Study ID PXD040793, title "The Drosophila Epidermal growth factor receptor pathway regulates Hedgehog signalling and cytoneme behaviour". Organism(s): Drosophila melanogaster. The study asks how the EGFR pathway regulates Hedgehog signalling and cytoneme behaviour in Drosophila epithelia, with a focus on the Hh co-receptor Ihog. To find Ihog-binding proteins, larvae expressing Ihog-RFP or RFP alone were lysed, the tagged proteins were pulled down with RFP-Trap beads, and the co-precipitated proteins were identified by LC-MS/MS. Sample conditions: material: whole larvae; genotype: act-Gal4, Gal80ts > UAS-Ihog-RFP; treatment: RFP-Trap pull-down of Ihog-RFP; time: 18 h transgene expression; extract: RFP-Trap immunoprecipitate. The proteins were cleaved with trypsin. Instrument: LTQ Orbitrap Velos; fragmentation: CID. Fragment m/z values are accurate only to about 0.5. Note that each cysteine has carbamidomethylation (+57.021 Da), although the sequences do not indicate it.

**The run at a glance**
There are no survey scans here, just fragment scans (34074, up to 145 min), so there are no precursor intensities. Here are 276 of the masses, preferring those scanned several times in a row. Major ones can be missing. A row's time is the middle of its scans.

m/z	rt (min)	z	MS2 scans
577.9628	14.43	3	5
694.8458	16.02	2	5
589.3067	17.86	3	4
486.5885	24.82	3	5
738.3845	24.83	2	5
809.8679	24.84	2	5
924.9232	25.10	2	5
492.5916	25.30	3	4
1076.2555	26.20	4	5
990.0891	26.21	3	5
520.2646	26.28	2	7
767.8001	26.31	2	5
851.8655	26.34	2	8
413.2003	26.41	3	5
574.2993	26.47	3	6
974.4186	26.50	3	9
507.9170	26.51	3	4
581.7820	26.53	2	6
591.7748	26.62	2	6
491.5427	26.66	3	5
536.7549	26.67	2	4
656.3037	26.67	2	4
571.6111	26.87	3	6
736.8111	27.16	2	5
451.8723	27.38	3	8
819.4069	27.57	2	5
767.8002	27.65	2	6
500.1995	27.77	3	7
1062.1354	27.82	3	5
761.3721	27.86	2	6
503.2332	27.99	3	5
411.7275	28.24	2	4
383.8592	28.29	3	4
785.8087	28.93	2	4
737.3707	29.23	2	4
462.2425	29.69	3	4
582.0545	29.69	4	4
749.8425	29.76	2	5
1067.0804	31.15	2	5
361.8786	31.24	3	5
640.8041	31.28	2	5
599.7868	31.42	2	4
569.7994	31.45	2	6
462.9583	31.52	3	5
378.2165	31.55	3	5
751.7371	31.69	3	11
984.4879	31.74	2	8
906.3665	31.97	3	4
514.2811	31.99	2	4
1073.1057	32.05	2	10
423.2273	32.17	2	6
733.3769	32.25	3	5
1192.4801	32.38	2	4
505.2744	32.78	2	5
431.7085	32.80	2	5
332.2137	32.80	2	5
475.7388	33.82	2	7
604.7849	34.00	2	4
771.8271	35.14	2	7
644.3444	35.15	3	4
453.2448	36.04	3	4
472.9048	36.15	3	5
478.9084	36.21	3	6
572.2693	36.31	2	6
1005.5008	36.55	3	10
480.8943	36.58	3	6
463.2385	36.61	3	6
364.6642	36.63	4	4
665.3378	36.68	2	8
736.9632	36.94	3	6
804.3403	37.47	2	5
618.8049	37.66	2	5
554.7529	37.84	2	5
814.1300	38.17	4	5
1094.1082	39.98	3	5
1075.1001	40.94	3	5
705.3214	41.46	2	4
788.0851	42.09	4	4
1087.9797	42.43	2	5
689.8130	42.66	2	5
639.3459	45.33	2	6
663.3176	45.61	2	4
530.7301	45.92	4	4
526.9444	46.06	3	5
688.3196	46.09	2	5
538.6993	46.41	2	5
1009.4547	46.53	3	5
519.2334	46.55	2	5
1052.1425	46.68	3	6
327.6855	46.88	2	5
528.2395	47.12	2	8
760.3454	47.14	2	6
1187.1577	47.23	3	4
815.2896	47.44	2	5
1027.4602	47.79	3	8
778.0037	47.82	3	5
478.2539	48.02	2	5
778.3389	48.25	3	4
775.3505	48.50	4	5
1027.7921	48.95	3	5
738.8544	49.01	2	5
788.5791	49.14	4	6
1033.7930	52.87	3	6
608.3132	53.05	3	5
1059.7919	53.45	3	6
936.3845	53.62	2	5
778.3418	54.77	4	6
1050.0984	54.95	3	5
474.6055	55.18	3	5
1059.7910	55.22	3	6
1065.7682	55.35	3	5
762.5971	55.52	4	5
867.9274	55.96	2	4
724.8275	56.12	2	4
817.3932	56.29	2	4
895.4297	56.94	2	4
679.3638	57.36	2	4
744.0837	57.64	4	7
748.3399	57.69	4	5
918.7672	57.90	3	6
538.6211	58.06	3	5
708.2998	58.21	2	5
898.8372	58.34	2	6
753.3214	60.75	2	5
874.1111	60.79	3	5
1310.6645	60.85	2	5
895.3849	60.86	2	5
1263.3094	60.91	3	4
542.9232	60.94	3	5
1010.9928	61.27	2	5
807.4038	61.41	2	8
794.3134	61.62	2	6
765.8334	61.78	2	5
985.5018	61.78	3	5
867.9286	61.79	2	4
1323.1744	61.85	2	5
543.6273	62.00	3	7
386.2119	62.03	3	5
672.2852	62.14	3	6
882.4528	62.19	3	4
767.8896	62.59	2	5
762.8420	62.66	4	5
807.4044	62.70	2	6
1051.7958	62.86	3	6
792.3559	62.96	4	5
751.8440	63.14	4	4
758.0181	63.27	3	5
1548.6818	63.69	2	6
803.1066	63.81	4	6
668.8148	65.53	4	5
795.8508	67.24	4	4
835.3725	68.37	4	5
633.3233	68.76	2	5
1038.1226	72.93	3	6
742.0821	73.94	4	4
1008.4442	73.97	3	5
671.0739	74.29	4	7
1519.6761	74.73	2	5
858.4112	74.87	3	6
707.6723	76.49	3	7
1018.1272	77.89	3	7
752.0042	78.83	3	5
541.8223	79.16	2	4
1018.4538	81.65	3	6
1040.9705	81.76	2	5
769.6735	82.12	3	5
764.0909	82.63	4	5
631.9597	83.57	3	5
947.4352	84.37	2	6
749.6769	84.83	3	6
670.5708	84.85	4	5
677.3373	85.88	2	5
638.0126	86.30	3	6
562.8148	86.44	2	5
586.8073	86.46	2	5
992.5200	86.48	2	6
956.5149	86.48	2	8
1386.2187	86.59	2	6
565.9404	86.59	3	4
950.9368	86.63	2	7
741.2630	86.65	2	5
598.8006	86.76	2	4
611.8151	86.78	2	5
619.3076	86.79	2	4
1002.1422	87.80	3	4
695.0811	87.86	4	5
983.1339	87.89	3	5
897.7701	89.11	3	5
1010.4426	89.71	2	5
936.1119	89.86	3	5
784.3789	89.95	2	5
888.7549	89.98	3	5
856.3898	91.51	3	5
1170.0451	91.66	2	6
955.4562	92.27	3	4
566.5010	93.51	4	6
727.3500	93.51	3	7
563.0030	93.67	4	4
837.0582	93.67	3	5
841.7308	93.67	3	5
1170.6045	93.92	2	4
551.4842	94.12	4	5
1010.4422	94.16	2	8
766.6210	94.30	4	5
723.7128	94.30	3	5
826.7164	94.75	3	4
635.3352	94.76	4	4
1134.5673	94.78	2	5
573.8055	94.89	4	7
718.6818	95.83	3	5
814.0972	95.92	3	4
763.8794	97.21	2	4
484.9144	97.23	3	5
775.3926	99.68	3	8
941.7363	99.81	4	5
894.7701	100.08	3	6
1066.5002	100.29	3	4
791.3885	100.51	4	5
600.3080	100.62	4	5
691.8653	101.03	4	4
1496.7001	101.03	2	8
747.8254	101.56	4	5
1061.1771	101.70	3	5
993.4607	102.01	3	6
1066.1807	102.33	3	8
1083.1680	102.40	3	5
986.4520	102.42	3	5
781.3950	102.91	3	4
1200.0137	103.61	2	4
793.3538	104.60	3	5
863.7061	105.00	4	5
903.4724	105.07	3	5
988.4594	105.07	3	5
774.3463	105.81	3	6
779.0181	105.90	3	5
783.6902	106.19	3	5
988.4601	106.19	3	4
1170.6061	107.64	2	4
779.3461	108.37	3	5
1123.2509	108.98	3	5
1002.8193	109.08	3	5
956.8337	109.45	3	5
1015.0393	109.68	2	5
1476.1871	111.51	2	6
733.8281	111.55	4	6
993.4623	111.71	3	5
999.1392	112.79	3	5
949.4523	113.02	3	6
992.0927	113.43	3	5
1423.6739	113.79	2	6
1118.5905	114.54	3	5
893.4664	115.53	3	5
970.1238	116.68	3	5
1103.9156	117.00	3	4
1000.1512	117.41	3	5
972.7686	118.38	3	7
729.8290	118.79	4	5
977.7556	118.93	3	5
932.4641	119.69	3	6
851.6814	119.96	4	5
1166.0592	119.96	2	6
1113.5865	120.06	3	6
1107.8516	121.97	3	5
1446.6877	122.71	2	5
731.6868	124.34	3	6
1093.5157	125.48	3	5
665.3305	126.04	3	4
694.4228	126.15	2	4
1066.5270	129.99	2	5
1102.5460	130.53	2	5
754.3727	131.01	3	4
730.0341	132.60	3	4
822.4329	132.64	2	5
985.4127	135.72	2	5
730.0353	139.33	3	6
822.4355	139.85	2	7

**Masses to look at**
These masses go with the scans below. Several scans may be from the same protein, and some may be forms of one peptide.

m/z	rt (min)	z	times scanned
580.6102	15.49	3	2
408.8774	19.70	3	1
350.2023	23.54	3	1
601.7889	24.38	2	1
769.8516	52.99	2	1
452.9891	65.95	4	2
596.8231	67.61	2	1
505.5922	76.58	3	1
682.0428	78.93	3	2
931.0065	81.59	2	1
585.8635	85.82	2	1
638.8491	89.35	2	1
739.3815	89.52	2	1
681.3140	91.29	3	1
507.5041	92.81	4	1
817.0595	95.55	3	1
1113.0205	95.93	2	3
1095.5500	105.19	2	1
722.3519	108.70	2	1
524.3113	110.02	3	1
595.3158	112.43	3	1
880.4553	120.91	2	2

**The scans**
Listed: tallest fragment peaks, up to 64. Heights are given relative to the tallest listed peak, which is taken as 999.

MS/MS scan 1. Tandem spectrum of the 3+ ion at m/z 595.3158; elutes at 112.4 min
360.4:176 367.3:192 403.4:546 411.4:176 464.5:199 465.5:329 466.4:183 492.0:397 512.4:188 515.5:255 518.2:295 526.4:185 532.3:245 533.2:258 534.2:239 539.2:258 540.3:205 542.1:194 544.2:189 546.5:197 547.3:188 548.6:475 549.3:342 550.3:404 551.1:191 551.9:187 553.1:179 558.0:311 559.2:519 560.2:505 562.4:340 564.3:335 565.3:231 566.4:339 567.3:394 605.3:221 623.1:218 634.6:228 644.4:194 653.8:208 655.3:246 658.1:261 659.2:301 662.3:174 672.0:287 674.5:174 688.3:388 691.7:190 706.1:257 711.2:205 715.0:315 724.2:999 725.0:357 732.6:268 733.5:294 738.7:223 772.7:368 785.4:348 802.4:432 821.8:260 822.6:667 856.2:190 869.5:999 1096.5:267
Suggested sequence: HLILDYNLNLGDLDR 0.99
Protein: ribose-5-phosphate isomerase (CG30410, A9UNB7)
Fragment assignments: {"y3+": 403.4, "b8++": 492.0, "y9++": 515.5, "y4+": 518.2, "b9++": 548.6, "b10++": 605.3, "y6+": 688.3, "b12++": 691.7, "y12++": 711.2, "y7+": 802.4, "b7+": 869.5, "b9+": 1096.5}

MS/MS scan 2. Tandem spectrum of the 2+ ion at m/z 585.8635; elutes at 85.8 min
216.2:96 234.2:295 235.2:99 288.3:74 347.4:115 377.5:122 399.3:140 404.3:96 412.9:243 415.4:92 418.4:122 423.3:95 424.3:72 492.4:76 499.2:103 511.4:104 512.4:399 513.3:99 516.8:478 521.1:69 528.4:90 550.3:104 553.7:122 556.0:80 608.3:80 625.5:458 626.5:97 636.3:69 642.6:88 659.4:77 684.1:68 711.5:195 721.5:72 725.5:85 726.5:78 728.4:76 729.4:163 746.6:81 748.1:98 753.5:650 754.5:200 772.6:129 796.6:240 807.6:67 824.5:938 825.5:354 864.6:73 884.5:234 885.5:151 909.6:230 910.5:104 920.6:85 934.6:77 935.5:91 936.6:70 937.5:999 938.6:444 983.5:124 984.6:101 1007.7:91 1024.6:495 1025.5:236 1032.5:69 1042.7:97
Suggested sequence: RLEILQALSK 0.99
Protein: glutamine--fructose-6-phosphate transaminase (isomerizing) (Gfat1, Q9Y093)
Fragment assignments: {"y2-H2O+": 216.2, "y2+": 234.2, "y3+": 347.4, "b3+": 399.3, "y4+": 418.4, "b4+": 512.4, "b4+ M+1": 513.3, "b5+": 625.5, "b5+ M+1": 626.5, "y6+": 659.4, "b6+": 753.5, "y7+": 772.6, "a7+": 796.6, "b7-NH3+": 807.6, "b7+": 824.5, "b7+ M+1": 825.5, "a8+": 909.6, "b8-NH3+": 920.6, "b8+": 937.5, "b8+ M+1": 938.6, "b9-NH3+": 1007.7, "b9+": 1024.6, "b9+ M+1": 1025.5}

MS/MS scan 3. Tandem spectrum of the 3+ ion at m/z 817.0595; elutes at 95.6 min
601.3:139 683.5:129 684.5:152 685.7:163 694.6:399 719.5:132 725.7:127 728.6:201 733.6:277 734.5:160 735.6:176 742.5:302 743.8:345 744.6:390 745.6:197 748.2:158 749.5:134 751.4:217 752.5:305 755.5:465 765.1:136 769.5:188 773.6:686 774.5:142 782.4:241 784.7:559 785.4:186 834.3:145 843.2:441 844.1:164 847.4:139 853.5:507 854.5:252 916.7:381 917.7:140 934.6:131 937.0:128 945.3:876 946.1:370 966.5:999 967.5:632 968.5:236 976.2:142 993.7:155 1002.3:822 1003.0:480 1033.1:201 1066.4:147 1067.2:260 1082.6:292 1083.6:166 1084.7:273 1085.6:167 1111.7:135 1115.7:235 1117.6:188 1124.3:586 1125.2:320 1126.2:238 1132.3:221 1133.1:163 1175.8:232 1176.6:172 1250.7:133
Suggested sequence: SDDENGFVVVHNGIITNYNDVK 0.99
Protein: glutamine--fructose-6-phosphate transaminase (isomerizing) (Gfat1, Q9Y093)
Fragment assignments: {"y12++": 694.6, "b14++": 742.5, "y13++": 743.8, "b7-NH3+": 748.2, "y6+": 752.5, "y15++": 843.2, "y7+": 853.5, "y7+ M+1": 854.5, "y16++": 916.7, "y17++": 945.3, "y8+": 966.5, "y8+ M+1": 967.5, "y18++": 1002.3, "y20++": 1124.3, "y11+": 1250.7}

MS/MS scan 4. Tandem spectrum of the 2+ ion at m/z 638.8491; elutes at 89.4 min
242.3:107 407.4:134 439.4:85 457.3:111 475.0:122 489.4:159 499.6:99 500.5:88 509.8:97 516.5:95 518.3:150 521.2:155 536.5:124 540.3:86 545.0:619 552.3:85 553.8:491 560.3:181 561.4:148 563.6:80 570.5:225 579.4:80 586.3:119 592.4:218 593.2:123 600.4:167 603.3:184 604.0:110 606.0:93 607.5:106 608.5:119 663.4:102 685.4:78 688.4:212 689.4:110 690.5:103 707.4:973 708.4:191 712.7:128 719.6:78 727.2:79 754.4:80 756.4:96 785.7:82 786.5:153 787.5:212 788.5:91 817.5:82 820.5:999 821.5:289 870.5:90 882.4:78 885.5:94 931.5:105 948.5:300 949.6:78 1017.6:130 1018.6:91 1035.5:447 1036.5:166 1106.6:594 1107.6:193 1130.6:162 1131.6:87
Suggested sequence: AVASQLDANFLK 0.99
Protein: LP16188p (Rpt4-RA, C1C3F8)
Fragment assignments: {"b3+ or y2-H2O+": 242.3, "y3+": 407.4, "b5-H2O+": 439.4, "b5+": 457.3, "y8++": 475.0, "y9++": 518.3, "y4+": 521.2, "y10-H2O++": 545.0, "b6-H2O+": 552.3, "y10++": 553.8, "b6+": 570.5, "y5+": 592.4, "b7+": 685.4, "y6+": 707.4, "y6+ M+1": 708.4, "b8+": 756.4, "y7+": 820.5, "y7+ M+1": 821.5, "b9+": 870.5, "y8-NH3+": 931.5, "y8+": 948.5, "y8+ M+1": 949.6, "b10+": 1017.6, "b10+ M+1": 1018.6, "y9+": 1035.5, "y9+ M+1": 1036.5, "y10+": 1106.6, "y10+ M+1": 1107.6, "b11+": 1130.6, "b11+ M+1": 1131.6}

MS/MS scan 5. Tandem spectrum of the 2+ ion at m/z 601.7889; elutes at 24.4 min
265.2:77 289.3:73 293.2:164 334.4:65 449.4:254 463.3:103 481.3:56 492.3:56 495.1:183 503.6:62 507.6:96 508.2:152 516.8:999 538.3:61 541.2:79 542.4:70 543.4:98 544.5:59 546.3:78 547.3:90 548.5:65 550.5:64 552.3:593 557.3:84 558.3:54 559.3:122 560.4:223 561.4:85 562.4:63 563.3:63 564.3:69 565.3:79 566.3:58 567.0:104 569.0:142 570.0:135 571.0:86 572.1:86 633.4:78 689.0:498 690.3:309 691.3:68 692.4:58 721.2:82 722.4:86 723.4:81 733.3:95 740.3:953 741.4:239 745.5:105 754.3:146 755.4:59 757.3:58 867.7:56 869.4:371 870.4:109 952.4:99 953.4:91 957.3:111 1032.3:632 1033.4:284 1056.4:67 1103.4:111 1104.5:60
Suggested sequence: VAYEYQSNTK 0.99
Protein: Caspase 6-like protein BG2 (Decay, Q9NHF9)
Fragment assignments: {"y5++": 289.3, "y4+": 449.4, "b4+": 463.3, "y8++": 516.8, "y9++": 552.3, "y5-H2O+": 559.3, "y6-H2O+": 722.4, "y6+": 740.3, "y6+ M+1": 741.4, "b6+": 754.3, "b6+ M+1": 755.4, "y7+": 869.4, "y7+ M+1": 870.4, "y8+": 1032.3, "y8+ M+1": 1033.4, "b9+": 1056.4, "y9+": 1103.4, "y9+ M+1": 1104.5}

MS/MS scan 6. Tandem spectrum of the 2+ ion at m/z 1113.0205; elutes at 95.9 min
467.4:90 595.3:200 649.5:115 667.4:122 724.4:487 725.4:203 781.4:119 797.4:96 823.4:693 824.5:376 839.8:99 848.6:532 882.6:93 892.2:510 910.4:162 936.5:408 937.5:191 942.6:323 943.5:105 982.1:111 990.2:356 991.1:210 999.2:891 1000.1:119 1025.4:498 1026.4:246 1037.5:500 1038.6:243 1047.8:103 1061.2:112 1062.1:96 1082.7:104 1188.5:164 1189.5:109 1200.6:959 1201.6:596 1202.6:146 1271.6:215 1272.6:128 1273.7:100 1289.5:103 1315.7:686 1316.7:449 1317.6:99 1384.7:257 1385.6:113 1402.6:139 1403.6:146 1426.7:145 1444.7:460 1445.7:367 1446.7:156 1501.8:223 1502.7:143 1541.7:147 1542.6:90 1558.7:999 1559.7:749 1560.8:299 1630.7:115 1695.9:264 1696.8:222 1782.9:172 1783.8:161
Suggested sequence: no confident match

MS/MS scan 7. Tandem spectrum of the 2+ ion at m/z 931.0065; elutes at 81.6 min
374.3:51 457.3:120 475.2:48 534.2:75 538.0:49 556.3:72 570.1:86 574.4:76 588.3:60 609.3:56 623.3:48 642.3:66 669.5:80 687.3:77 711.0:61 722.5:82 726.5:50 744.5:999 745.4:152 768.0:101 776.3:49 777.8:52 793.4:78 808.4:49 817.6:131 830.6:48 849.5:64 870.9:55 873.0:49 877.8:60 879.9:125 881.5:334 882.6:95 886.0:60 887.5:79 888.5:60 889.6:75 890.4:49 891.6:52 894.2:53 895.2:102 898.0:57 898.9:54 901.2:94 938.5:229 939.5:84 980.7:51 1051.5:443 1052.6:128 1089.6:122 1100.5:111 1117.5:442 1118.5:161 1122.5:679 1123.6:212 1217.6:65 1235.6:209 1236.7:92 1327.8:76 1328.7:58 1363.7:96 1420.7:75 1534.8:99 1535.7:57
Suggested sequence: LNVNGGAIALGHPLGASGSR 0.99
Protein: HL08109p (Acaa, Q9VL70)
Fragment assignments: {"y6+": 534.2, "y16++": 711.0, "b8-NH3+": 722.5, "y8+": 744.5, "y8+ M+1": 745.4, "y17++": 768.0, "b9-NH3+": 793.4, "y18-H2O++": 808.4, "y18++": 817.6, "y9+": 881.5, "y9+ M+1": 882.6, "y10+": 938.5, "y10+ M+1": 939.5, "b11+": 980.7, "y11+": 1051.5, "y11+ M+1": 1052.6, "a12+": 1089.6, "b12-NH3+": 1100.5, "b12+": 1117.5, "b12+ M+1": 1118.5, "y12+": 1122.5, "y12+ M+1": 1123.6, "y13-H2O+": 1217.6, "y13+": 1235.6, "y13+ M+1": 1236.7, "b14+": 1327.8, "b14+ M+1": 1328.7, "y15+": 1363.7, "y16+": 1420.7, "y17+": 1534.8, "y17+ M+1": 1535.7}

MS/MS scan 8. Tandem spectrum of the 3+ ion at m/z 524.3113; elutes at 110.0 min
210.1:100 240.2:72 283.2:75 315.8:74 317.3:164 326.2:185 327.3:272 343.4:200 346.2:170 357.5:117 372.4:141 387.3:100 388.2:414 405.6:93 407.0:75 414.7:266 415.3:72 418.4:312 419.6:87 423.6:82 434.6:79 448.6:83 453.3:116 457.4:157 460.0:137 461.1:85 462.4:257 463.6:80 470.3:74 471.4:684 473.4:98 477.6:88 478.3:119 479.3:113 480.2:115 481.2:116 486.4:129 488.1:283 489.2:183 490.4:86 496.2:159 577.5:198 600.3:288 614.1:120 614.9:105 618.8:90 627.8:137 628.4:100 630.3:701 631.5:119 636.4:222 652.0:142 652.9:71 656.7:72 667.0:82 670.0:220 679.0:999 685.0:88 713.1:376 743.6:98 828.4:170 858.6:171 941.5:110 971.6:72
Suggested sequence: SRQEVLDLLVTGLK 0.99
Protein: glutamine--fructose-6-phosphate transaminase (isomerizing) (Gfat1, Q9Y093)
Fragment assignments: {"y6++": 315.8, "y3+": 317.3, "b6++": 357.5, "b7++": 414.7, "y4+": 418.4, "b8++": 471.4, "y9++": 486.4, "b10++": 577.5, "b5+ or y11++": 600.3, "b11++": 627.8, "y6+": 630.3, "y6+ M+1": 631.5, "b12++": 656.7, "b13++": 713.1, "y7+": 743.6, "b7+": 828.4, "y8+": 858.6, "b8+": 941.5, "y9+": 971.6}

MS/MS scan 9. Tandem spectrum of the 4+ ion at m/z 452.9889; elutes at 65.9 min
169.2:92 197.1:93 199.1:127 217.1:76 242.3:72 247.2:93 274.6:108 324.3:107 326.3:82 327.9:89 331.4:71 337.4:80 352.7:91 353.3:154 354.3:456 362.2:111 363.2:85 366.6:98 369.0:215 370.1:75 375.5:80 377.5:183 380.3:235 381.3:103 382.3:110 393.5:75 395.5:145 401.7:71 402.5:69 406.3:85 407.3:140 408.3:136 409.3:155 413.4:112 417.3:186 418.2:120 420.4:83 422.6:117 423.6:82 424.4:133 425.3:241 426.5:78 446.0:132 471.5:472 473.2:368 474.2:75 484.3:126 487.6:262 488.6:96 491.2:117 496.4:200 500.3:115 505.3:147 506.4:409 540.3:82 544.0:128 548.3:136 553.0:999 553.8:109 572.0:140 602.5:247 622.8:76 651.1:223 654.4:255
Suggested sequence: EYSEPVLTHVGIAHTR 0.95
Protein: glutamine--fructose-6-phosphate transaminase (isomerizing) (Gfat1, Q9Y093)
Fragment assignments: {"y9+++": 331.4, "b3+": 380.3, "y3+": 413.4, "y8++": 446.0, "y4+": 484.3, "y9++": 496.4, "y14+++": 506.4, "y10++": 553.0, "y11++": 602.5, "y12++": 651.1, "y6+": 654.4}

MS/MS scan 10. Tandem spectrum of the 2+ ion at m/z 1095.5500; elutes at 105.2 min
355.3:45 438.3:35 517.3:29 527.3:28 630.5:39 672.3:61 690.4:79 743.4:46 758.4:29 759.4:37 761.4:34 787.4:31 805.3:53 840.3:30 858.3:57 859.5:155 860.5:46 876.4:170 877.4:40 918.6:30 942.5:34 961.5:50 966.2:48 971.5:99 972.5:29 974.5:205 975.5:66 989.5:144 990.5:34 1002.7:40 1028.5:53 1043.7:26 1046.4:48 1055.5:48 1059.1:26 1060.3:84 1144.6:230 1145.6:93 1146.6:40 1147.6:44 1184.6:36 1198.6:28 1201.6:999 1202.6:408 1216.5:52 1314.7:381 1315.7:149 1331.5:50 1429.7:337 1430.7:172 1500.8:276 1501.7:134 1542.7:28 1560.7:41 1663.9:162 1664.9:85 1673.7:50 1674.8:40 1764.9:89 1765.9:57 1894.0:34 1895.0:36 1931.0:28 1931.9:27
Suggested sequence: APQETYADIGGLDTQIQEIK 0.99
Protein: 26S proteasome regulatory subunit 4 (Rpt2, P48601)
Fragment assignments: {"y4+": 517.3, "b5+": 527.3, "y5+": 630.5, "b6-H2O+": 672.3, "b6+": 690.4, "b7-H2O+": 743.4, "y6+": 758.4, "b7+": 761.4, "b8-H2O+": 858.3, "y7+": 859.5, "y7+ M+1": 860.5, "b8+": 876.4, "b8+ M+1": 877.4, "a9+": 961.5, "b9-H2O+": 971.5, "y8+": 974.5, "y8+ M+1": 975.5, "b9+": 989.5, "b9+ M+1": 990.5, "b10-H2O+": 1028.5, "b10+": 1046.4, "y19++": 1060.3, "y10+": 1144.6, "y10+ M+1": 1145.6, "y11-NH3+": 1184.6, "b12-H2O+": 1198.6, "y11+": 1201.6, "y11+ M+1": 1202.6, "b12+": 1216.5, "y12+": 1314.7, "y12+ M+1": 1315.7, "b13+": 1331.5, "y13+": 1429.7, "y13+ M+1": 1430.7, "y14+": 1500.8, "y14+ M+1": 1501.7, "b15-H2O+": 1542.7, "b15+": 1560.7, "y15+": 1663.9, "y15+ M+1": 1664.9, "b16+": 1673.7, "b16+ M+1": 1674.8, "y16+": 1764.9, "y16+ M+1": 1765.9, "y17+": 1894.0, "y17+ M+1": 1895.0, "b18+": 1931.0, "b18+ M+1": 1931.9}

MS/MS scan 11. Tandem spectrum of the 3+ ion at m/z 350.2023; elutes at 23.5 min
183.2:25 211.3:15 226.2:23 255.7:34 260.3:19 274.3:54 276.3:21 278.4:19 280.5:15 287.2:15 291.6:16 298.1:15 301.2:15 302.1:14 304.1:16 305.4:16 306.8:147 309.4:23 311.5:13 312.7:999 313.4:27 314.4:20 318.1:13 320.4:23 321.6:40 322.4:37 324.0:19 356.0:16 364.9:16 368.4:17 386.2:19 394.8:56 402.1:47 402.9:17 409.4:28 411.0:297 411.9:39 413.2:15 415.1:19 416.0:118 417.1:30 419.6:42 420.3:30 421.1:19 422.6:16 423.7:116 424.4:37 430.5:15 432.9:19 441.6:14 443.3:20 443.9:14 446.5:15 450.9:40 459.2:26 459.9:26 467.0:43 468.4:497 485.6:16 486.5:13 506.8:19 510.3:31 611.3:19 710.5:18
Suggested sequence: LPQVTPHTR 0.90
Protein: 26S proteasome regulatory subunit 4 (Rpt2, P48601)
Fragment assignments: {"a2+": 183.2, "y4++": 255.7, "y2+": 276.3, "y8+++": 312.7, "y7-H2O++ or y7-NH3++": 411.0, "y8++": 468.4, "y4+": 510.3}

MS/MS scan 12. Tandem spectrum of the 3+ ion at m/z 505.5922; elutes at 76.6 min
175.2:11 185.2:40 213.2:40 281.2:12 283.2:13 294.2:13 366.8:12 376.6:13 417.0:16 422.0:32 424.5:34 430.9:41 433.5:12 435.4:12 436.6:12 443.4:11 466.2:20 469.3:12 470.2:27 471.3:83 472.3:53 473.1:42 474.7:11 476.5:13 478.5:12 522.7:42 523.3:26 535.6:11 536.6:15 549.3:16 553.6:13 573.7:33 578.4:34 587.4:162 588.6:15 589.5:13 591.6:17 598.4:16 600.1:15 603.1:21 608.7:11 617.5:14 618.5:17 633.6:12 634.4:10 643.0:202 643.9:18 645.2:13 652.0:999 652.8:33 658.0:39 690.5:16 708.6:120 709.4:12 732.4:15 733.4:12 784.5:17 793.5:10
Suggested sequence: VLEEAIQEHFSGR 0.99
Protein: glutamine--fructose-6-phosphate transaminase (isomerizing) (Gfat1, Q9Y093)
Fragment assignments: {"a2+": 185.2, "b2+": 213.2, "y7++": 430.9, "y4+": 466.2, "b4+": 471.3, "y9++": 522.7, "y10-H2O++": 578.4, "y10++": 587.4, "y11++": 652.0, "y12++": 708.6}

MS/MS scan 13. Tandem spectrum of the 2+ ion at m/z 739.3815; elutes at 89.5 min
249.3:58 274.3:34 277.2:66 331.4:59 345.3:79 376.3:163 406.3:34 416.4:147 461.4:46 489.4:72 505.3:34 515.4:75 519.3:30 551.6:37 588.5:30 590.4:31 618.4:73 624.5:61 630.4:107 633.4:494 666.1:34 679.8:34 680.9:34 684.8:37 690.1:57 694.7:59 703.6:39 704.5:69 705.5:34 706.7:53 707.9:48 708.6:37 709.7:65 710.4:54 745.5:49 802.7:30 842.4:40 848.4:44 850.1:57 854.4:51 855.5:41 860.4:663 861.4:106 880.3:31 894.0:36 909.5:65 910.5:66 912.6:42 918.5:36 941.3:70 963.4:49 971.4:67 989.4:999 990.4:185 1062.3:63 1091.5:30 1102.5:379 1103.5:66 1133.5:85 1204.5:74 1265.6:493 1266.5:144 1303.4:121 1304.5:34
Suggested sequence: VIYLEDDDVAAVR 0.99
Protein: glutamine--fructose-6-phosphate transaminase (isomerizing) (Gfat1, Q9Y093)
Fragment assignments: {"y2+": 274.3, "y3+": 345.3, "b3+": 376.3, "y4+": 416.4, "a4+": 461.4, "b4+": 489.4, "y5+": 515.4, "a5+": 590.4, "b5+": 618.4, "y6+": 630.4, "y11++": 633.4, "y7+": 745.5, "y8-H2O+": 842.4, "b7+": 848.4, "y8+": 860.4, "y8+ M+1": 861.4, "b8+": 963.4, "y9-H2O+": 971.4, "y9+": 989.4, "y9+ M+1": 990.4, "y10+": 1102.5, "y10+ M+1": 1103.5, "b10+": 1133.5, "b11+": 1204.5, "y11+": 1265.6, "y11+ M+1": 1266.5, "b12+": 1303.4, "b12+ M+1": 1304.5}

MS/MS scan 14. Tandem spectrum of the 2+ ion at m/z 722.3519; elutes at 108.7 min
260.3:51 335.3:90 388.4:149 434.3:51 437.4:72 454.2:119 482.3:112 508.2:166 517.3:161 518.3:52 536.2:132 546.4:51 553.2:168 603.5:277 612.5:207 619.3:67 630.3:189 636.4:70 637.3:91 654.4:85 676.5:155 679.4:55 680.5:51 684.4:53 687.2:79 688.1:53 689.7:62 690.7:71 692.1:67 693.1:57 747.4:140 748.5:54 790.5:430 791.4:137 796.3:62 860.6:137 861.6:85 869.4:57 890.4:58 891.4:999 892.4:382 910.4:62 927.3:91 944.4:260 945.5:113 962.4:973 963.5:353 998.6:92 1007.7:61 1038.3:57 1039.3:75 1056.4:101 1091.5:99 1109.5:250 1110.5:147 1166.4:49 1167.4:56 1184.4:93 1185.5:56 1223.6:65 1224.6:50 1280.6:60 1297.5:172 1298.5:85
Suggested sequence: GYNFATCLEGALK 0.99
Protein: glutamine--fructose-6-phosphate transaminase (isomerizing) (Gfat1, Q9Y093)
Fragment assignments: {"y2+": 260.3, "b3+": 335.3, "y4+": 388.4, "a4+": 454.2, "b4+": 482.3, "y5+": 517.3, "y5+ M+1": 518.3, "b5-NH3+": 536.2, "b5+": 553.2, "y11-H2O++": 603.5, "y11++": 612.5, "y6+": 630.3, "b6-H2O+": 636.4, "b6-NH3+": 637.3, "y7+": 790.5, "y7+ M+1": 791.4, "b7-H2O+": 796.3, "y8+": 891.4, "y8+ M+1": 892.4, "b8-NH3+": 910.4, "b8+": 927.3, "y9-H2O+": 944.4, "y9-H2O+ M+1": 945.5, "y9+": 962.4, "y9+ M+1": 963.5, "b9-NH3+": 1039.3, "b9+": 1056.4, "y10-H2O+": 1091.5, "y10+": 1109.5, "y10+ M+1": 1110.5, "b11-NH3+": 1167.4, "b11+": 1184.4, "b11+ M+1": 1185.5, "y11+": 1223.6, "y11+ M+1": 1224.6, "b12-NH3+": 1280.6, "b12+": 1297.5, "b12+ M+1": 1298.5}

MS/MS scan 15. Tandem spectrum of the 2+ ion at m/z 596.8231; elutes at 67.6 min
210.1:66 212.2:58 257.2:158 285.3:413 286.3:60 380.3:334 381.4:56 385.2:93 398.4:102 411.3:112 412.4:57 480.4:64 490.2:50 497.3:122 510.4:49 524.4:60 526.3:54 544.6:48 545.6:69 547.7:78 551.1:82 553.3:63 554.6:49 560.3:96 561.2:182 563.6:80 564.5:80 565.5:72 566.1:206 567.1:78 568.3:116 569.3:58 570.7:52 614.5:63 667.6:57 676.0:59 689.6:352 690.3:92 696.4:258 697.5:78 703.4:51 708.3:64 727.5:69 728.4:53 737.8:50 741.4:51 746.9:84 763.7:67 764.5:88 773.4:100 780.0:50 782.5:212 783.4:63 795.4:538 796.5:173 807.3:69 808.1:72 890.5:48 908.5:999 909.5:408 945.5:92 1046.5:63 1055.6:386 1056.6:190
Suggested sequence: HFIVVADYTK 0.99
Protein: ribose-5-phosphate isomerase (CG30410, A9UNB7)
Fragment assignments: {"a2+": 257.2, "b2+": 285.3, "b3-H2O+": 380.3, "b3-H2O+ M+1": 381.4, "b3+ or y7++": 398.4, "y3+": 411.3, "b4+": 497.3, "y4+": 526.3, "y6+": 696.4, "y6+ M+1": 697.5, "b7-H2O+": 764.5, "b7+": 782.5, "b7+ M+1": 783.4, "y7+": 795.4, "y7+ M+1": 796.5, "y8-H2O+": 890.5, "y8+": 908.5, "y8+ M+1": 909.5, "b8+": 945.5, "b9+": 1046.5, "y9+": 1055.6, "y9+ M+1": 1056.6}

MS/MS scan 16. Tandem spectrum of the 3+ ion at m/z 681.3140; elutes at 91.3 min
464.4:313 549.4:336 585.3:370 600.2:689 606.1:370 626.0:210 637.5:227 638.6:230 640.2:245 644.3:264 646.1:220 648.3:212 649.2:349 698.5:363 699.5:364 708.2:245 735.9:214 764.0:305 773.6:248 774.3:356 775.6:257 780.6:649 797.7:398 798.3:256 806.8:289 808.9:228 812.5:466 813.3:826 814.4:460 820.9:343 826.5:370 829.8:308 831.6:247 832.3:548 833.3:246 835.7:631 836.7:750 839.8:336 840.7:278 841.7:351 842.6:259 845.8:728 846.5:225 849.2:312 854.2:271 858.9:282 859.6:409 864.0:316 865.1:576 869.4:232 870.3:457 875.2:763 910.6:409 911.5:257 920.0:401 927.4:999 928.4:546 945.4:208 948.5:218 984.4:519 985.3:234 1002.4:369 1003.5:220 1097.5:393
Suggested sequence: EDTHYWLGINDLDHEGK 0.99
Protein: Lectin-22C (lectin-22C, B7YZU7)
Fragment assignments: {"y8++": 464.4, "y10++": 549.4, "y5+": 585.3, "y11++": 606.1, "y16+++": 638.6, "b5+": 646.1, "y13++": 780.6, "y7+": 813.3, "y7+ M+1": 814.4, "b6+": 832.3, "b6+ M+1": 833.3, "y14++": 849.2, "b15++": 920.0, "y8+": 927.4, "y8+ M+1": 928.4, "b7+": 945.4, "b16++": 948.5, "b8+": 1002.4, "b8+ M+1": 1003.5, "y10+": 1097.5}

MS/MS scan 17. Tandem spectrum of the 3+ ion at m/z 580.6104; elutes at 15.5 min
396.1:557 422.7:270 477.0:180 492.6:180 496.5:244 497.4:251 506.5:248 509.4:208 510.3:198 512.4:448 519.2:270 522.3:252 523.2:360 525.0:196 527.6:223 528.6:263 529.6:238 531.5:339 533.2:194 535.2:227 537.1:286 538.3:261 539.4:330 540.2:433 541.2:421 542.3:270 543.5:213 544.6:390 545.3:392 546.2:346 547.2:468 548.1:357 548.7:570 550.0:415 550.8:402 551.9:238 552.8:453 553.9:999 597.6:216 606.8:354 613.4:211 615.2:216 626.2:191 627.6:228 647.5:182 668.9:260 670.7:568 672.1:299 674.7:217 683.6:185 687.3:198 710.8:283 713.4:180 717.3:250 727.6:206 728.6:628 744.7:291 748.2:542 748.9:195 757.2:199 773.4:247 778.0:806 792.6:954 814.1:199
Suggested sequence: GQVDKGPVDACTHEAR 0.99
Protein: Plexin A, isoform A (PlexA, Q9V491)
Fragment assignments: {"y4+": 512.4, "y11++": 606.8, "y5+": 613.4, "y12++": 670.7, "b13++": 683.6, "y13++": 728.6, "b14++": 748.2, "y6+": 773.4, "y14++": 778.0}

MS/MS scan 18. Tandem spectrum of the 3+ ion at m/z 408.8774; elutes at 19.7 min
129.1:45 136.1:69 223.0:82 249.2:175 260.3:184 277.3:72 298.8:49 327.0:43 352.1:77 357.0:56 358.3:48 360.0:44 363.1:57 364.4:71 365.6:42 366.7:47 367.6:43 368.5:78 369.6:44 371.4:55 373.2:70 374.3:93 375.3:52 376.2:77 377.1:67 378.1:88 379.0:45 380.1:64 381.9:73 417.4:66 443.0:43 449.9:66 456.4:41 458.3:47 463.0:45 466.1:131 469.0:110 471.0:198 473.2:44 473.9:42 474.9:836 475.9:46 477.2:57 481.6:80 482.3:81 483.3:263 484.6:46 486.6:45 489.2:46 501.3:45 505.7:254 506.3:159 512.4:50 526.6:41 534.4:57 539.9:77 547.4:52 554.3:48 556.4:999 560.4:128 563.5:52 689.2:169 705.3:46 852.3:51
Suggested sequence: LYDKSENDLK 0.99
Protein: LP16188p (Rpt4-RA, C1C3F8)
Fragment assignments: {"Y immonium": 136.1, "a2+": 249.2, "y2+": 260.3, "b2+": 277.3, "y8++": 474.9, "b8++": 483.3, "y4+": 489.2, "b9++": 539.9, "y9++": 556.4, "y6+": 705.3}

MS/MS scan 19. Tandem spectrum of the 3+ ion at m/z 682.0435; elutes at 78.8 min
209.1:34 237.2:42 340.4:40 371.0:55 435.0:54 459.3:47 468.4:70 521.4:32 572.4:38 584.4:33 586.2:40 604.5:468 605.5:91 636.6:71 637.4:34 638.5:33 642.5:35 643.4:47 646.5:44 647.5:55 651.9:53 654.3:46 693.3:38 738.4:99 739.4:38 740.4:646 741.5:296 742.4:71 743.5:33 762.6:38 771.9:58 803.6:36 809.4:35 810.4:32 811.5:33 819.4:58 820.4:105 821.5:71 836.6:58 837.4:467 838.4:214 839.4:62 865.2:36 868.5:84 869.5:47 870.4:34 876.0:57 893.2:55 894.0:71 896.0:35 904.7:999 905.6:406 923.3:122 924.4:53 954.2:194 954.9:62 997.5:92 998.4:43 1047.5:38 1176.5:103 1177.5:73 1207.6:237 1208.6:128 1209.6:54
Suggested sequence: HVGLNCGVPIEKPALGINR 0.99
Protein: HL08109p (Acaa, Q9VL70)
Fragment assignments: {"a2+": 209.1, "b2+": 237.2, "y4+": 459.3, "y5+": 572.4, "y11++": 604.5, "y6+": 643.4, "b7+": 738.4, "b7+ M+1": 739.4, "y7+": 740.4, "y7+ M+1": 741.5, "y14++": 762.6, "a8+": 809.4, "b8-NH3+": 820.4, "b8-NH3+ M+1": 821.5, "b8+": 837.4, "b8+ M+1": 838.4, "y8+": 868.5, "y16++": 876.0, "y17++": 904.7, "y18++": 954.2, "y9+": 997.5, "y9+ M+1": 998.4, "b10+": 1047.5, "b11+": 1176.5, "b11+ M+1": 1177.5, "y11+": 1207.6, "y11+ M+1": 1208.6}

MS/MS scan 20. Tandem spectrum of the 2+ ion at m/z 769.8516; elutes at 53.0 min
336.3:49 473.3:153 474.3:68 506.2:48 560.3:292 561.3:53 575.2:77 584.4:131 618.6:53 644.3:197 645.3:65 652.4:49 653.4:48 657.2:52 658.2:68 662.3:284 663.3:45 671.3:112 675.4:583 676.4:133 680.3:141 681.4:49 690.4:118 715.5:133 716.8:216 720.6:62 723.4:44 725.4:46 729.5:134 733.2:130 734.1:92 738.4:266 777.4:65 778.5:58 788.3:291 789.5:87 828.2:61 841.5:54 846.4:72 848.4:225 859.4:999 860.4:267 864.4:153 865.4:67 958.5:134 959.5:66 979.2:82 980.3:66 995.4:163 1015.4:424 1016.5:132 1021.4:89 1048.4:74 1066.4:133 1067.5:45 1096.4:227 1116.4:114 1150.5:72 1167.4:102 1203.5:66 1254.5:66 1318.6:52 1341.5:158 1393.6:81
Suggested sequence: GYDSTGVAIDSPDNK 0.99
Protein: glutamine--fructose-6-phosphate transaminase (isomerizing) (Gfat1, Q9Y093)
Fragment assignments: {"y4+": 473.3, "b5-H2O+": 506.2, "y5+": 560.3, "y5+ M+1": 561.3, "a7+": 652.4, "y6-H2O+": 657.2, "y6-NH3+": 658.2, "b7-H2O+": 662.3, "y6+": 675.4, "y6+ M+1": 676.4, "b7+": 680.3, "b7+ M+1": 681.4, "a8+": 723.4, "y7+": 788.3, "y7+ M+1": 789.5, "y8-H2O+": 841.5, "b9-H2O+": 846.4, "y8+": 859.4, "y8+ M+1": 860.4, "b9+": 864.4, "b9+ M+1": 865.4, "y9+": 958.5, "y9+ M+1": 959.5, "y10+": 1015.4, "y10+ M+1": 1016.5, "b11-H2O+": 1048.4, "b11+": 1066.4, "b11+ M+1": 1067.5, "y11+": 1116.4, "y12+": 1203.5, "y13+": 1318.6}

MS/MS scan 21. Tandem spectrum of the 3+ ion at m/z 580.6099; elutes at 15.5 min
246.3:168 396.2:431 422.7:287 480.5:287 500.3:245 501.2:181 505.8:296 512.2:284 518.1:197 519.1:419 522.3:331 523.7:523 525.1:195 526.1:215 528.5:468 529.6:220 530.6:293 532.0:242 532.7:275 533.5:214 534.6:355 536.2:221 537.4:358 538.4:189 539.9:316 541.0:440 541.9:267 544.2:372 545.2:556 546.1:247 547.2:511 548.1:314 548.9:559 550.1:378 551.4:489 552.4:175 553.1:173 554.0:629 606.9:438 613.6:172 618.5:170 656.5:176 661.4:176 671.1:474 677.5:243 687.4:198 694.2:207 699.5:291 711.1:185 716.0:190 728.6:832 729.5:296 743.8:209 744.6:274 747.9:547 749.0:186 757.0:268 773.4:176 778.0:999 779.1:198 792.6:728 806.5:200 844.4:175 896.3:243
The same precursor as scan 17 and at about the same time. The peaks in common include that scan's b14++, y4+, y6+, y11++, y12++, y13++ and y14++.
Suggested sequence: GQVDKGPVDACTHEAR 0.99
Protein: Plexin A, isoform A (PlexA, Q9V491)
Fragment assignments: {"y2+": 246.3, "y4+": 512.2, "y14+++": 519.1, "y11++": 606.9, "y12++": 671.1, "y13++": 728.6, "b14++": 747.9, "y6+": 773.4, "y14++": 778.0, "y7+": 844.4, "b9+": 896.3}

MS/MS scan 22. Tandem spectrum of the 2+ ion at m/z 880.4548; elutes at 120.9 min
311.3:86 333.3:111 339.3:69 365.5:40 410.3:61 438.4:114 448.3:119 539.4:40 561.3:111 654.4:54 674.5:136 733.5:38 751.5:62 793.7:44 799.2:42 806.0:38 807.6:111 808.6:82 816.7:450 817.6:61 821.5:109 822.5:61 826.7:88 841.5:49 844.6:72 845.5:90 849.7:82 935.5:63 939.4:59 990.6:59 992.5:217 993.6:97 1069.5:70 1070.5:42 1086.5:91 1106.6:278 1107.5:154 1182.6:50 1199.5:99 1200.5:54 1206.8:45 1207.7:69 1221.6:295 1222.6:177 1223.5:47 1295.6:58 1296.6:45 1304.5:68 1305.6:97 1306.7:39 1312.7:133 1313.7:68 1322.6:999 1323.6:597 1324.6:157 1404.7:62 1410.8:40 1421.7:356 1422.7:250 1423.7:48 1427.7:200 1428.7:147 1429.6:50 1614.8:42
Suggested sequence: AGPIVTDNGNFLLDWK 0.99
Protein: ribose-5-phosphate isomerase (CG30410, A9UNB7)
Fragment assignments: {"a4+": 311.3, "y2+": 333.3, "b4+": 339.3, "a5+": 410.3, "b5+": 438.4, "y3+": 448.3, "b6+": 539.4, "y4+": 561.3, "b7+": 654.4, "y5+": 674.5, "b8-NH3+": 751.5, "y14-H2O++": 807.6, "y14++": 816.7, "y6+": 821.5, "y6+ M+1": 822.5, "y7+": 935.5, "b10+": 939.4, "y8+": 992.5, "y8+ M+1": 993.6, "b11-NH3+": 1069.5, "b11-NH3+ M+1": 1070.5, "b11+": 1086.5, "y9+": 1106.6, "y9+ M+1": 1107.5, "b12-NH3+": 1182.6, "b12+": 1199.5, "b12+ M+1": 1200.5, "y10+": 1221.6, "y10+ M+1": 1222.6, "b13-NH3+": 1295.6, "b13-NH3+ M+1": 1296.6, "y11-NH3+": 1305.6, "y11-NH3+ M+1": 1306.7, "b13+": 1312.7, "b13+ M+1": 1313.7, "y11+": 1322.6, "y11+ M+1": 1323.6, "y12-NH3+": 1404.7, "b14-NH3+": 1410.8, "y12+": 1421.7, "y12+ M+1": 1422.7, "b14+": 1427.7, "b14+ M+1": 1428.7, "y14-NH3+": 1614.8}

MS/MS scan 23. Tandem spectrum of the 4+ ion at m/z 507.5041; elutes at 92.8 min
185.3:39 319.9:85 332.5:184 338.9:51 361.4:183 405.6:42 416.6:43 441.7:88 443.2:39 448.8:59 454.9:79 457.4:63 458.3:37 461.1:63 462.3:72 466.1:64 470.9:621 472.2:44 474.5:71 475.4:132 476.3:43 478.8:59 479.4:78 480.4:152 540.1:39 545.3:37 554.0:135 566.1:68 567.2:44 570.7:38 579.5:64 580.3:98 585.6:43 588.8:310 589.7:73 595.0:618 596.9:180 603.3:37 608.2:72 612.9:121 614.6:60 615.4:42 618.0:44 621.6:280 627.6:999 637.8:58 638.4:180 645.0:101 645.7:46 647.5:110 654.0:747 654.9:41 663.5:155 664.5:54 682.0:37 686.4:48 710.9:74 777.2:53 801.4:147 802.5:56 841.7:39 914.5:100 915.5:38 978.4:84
Suggested sequence: unidentified

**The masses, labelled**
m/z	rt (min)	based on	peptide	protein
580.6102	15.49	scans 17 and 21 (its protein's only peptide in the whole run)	GQVDKGPVDACTHEAR	PlexA (rests on one peptide)
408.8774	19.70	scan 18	LYDKSENDLK	Rpt4-RA
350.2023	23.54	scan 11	LPQVTPHTR	Rpt2
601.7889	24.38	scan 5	VAYEYQSNTK	Decay
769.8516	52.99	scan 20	GYDSTGVAIDSPDNK	Gfat1
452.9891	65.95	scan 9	EYSEPVLTHVGIAHTR	Gfat1
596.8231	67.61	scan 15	HFIVVADYTK	ribose-5-phosphate isomerase (A9UNB7)
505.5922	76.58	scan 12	VLEEAIQEHFSGR	Gfat1
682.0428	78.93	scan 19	HVGLNCGVPIEKPALGINR	Acaa
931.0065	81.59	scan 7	LNVNGGAIALGHPLGASGSR	Acaa
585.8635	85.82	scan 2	RLEILQALSK	Gfat1
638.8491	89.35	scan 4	AVASQLDANFLK	Rpt4-RA
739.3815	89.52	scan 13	VIYLEDDDVAAVR	Gfat1
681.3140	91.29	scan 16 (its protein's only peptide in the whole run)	EDTHYWLGINDLDHEGK	lectin-22C (rests on one peptide)
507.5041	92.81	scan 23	unknown	-
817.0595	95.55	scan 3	SDDENGFVVVHNGIITNYNDVK	Gfat1
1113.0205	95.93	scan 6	unknown	-
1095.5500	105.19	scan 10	APQETYADIGGLDTQIQEIK	Rpt2
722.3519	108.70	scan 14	GYNFATCLEGALK	Gfat1
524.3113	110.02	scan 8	SRQEVLDLLVTGLK	Gfat1
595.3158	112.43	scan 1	HLILDYNLNLGDLDR	ribose-5-phosphate isomerase (A9UNB7)
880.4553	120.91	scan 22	AGPIVTDNGNFLLDWK	ribose-5-phosphate isomerase (A9UNB7)

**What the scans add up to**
- Scans 1, 15 and 22: 3 peptides of ribose-5-phosphate isomerase (CG30410, A9UNB7). These scans cover residues 107-121, 161-170 and 216-231 of its 280 residues.
- Scans 2, 3, 8, 9, 12, 13, 14 and 20: 8 peptides of glutamine--fructose-6-phosphate transaminase (isomerizing) (Gfat1, Q9Y093). These scans cover residues 15-28, 34-48, 61-89, 106-127, 286-298, 516-525 and 559-571 of its 694 residues.
- Scans 4 and 18: 2 peptides of LP16188p (Rpt4-RA, C1C3F8). These scans cover residues 56-65 and 203-214 of its 406 residues.
- Scans 7 and 19: 2 peptides of HL08109p (Acaa, Q9VL70). These scans cover residues 74-92 and 343-362 of its 398 residues.
- Scans 10 and 11: 2 peptides of 26S proteasome regulatory subunit 4 (Rpt2, P48601). These scans cover residues 48-56 and 178-197 of its 439 residues.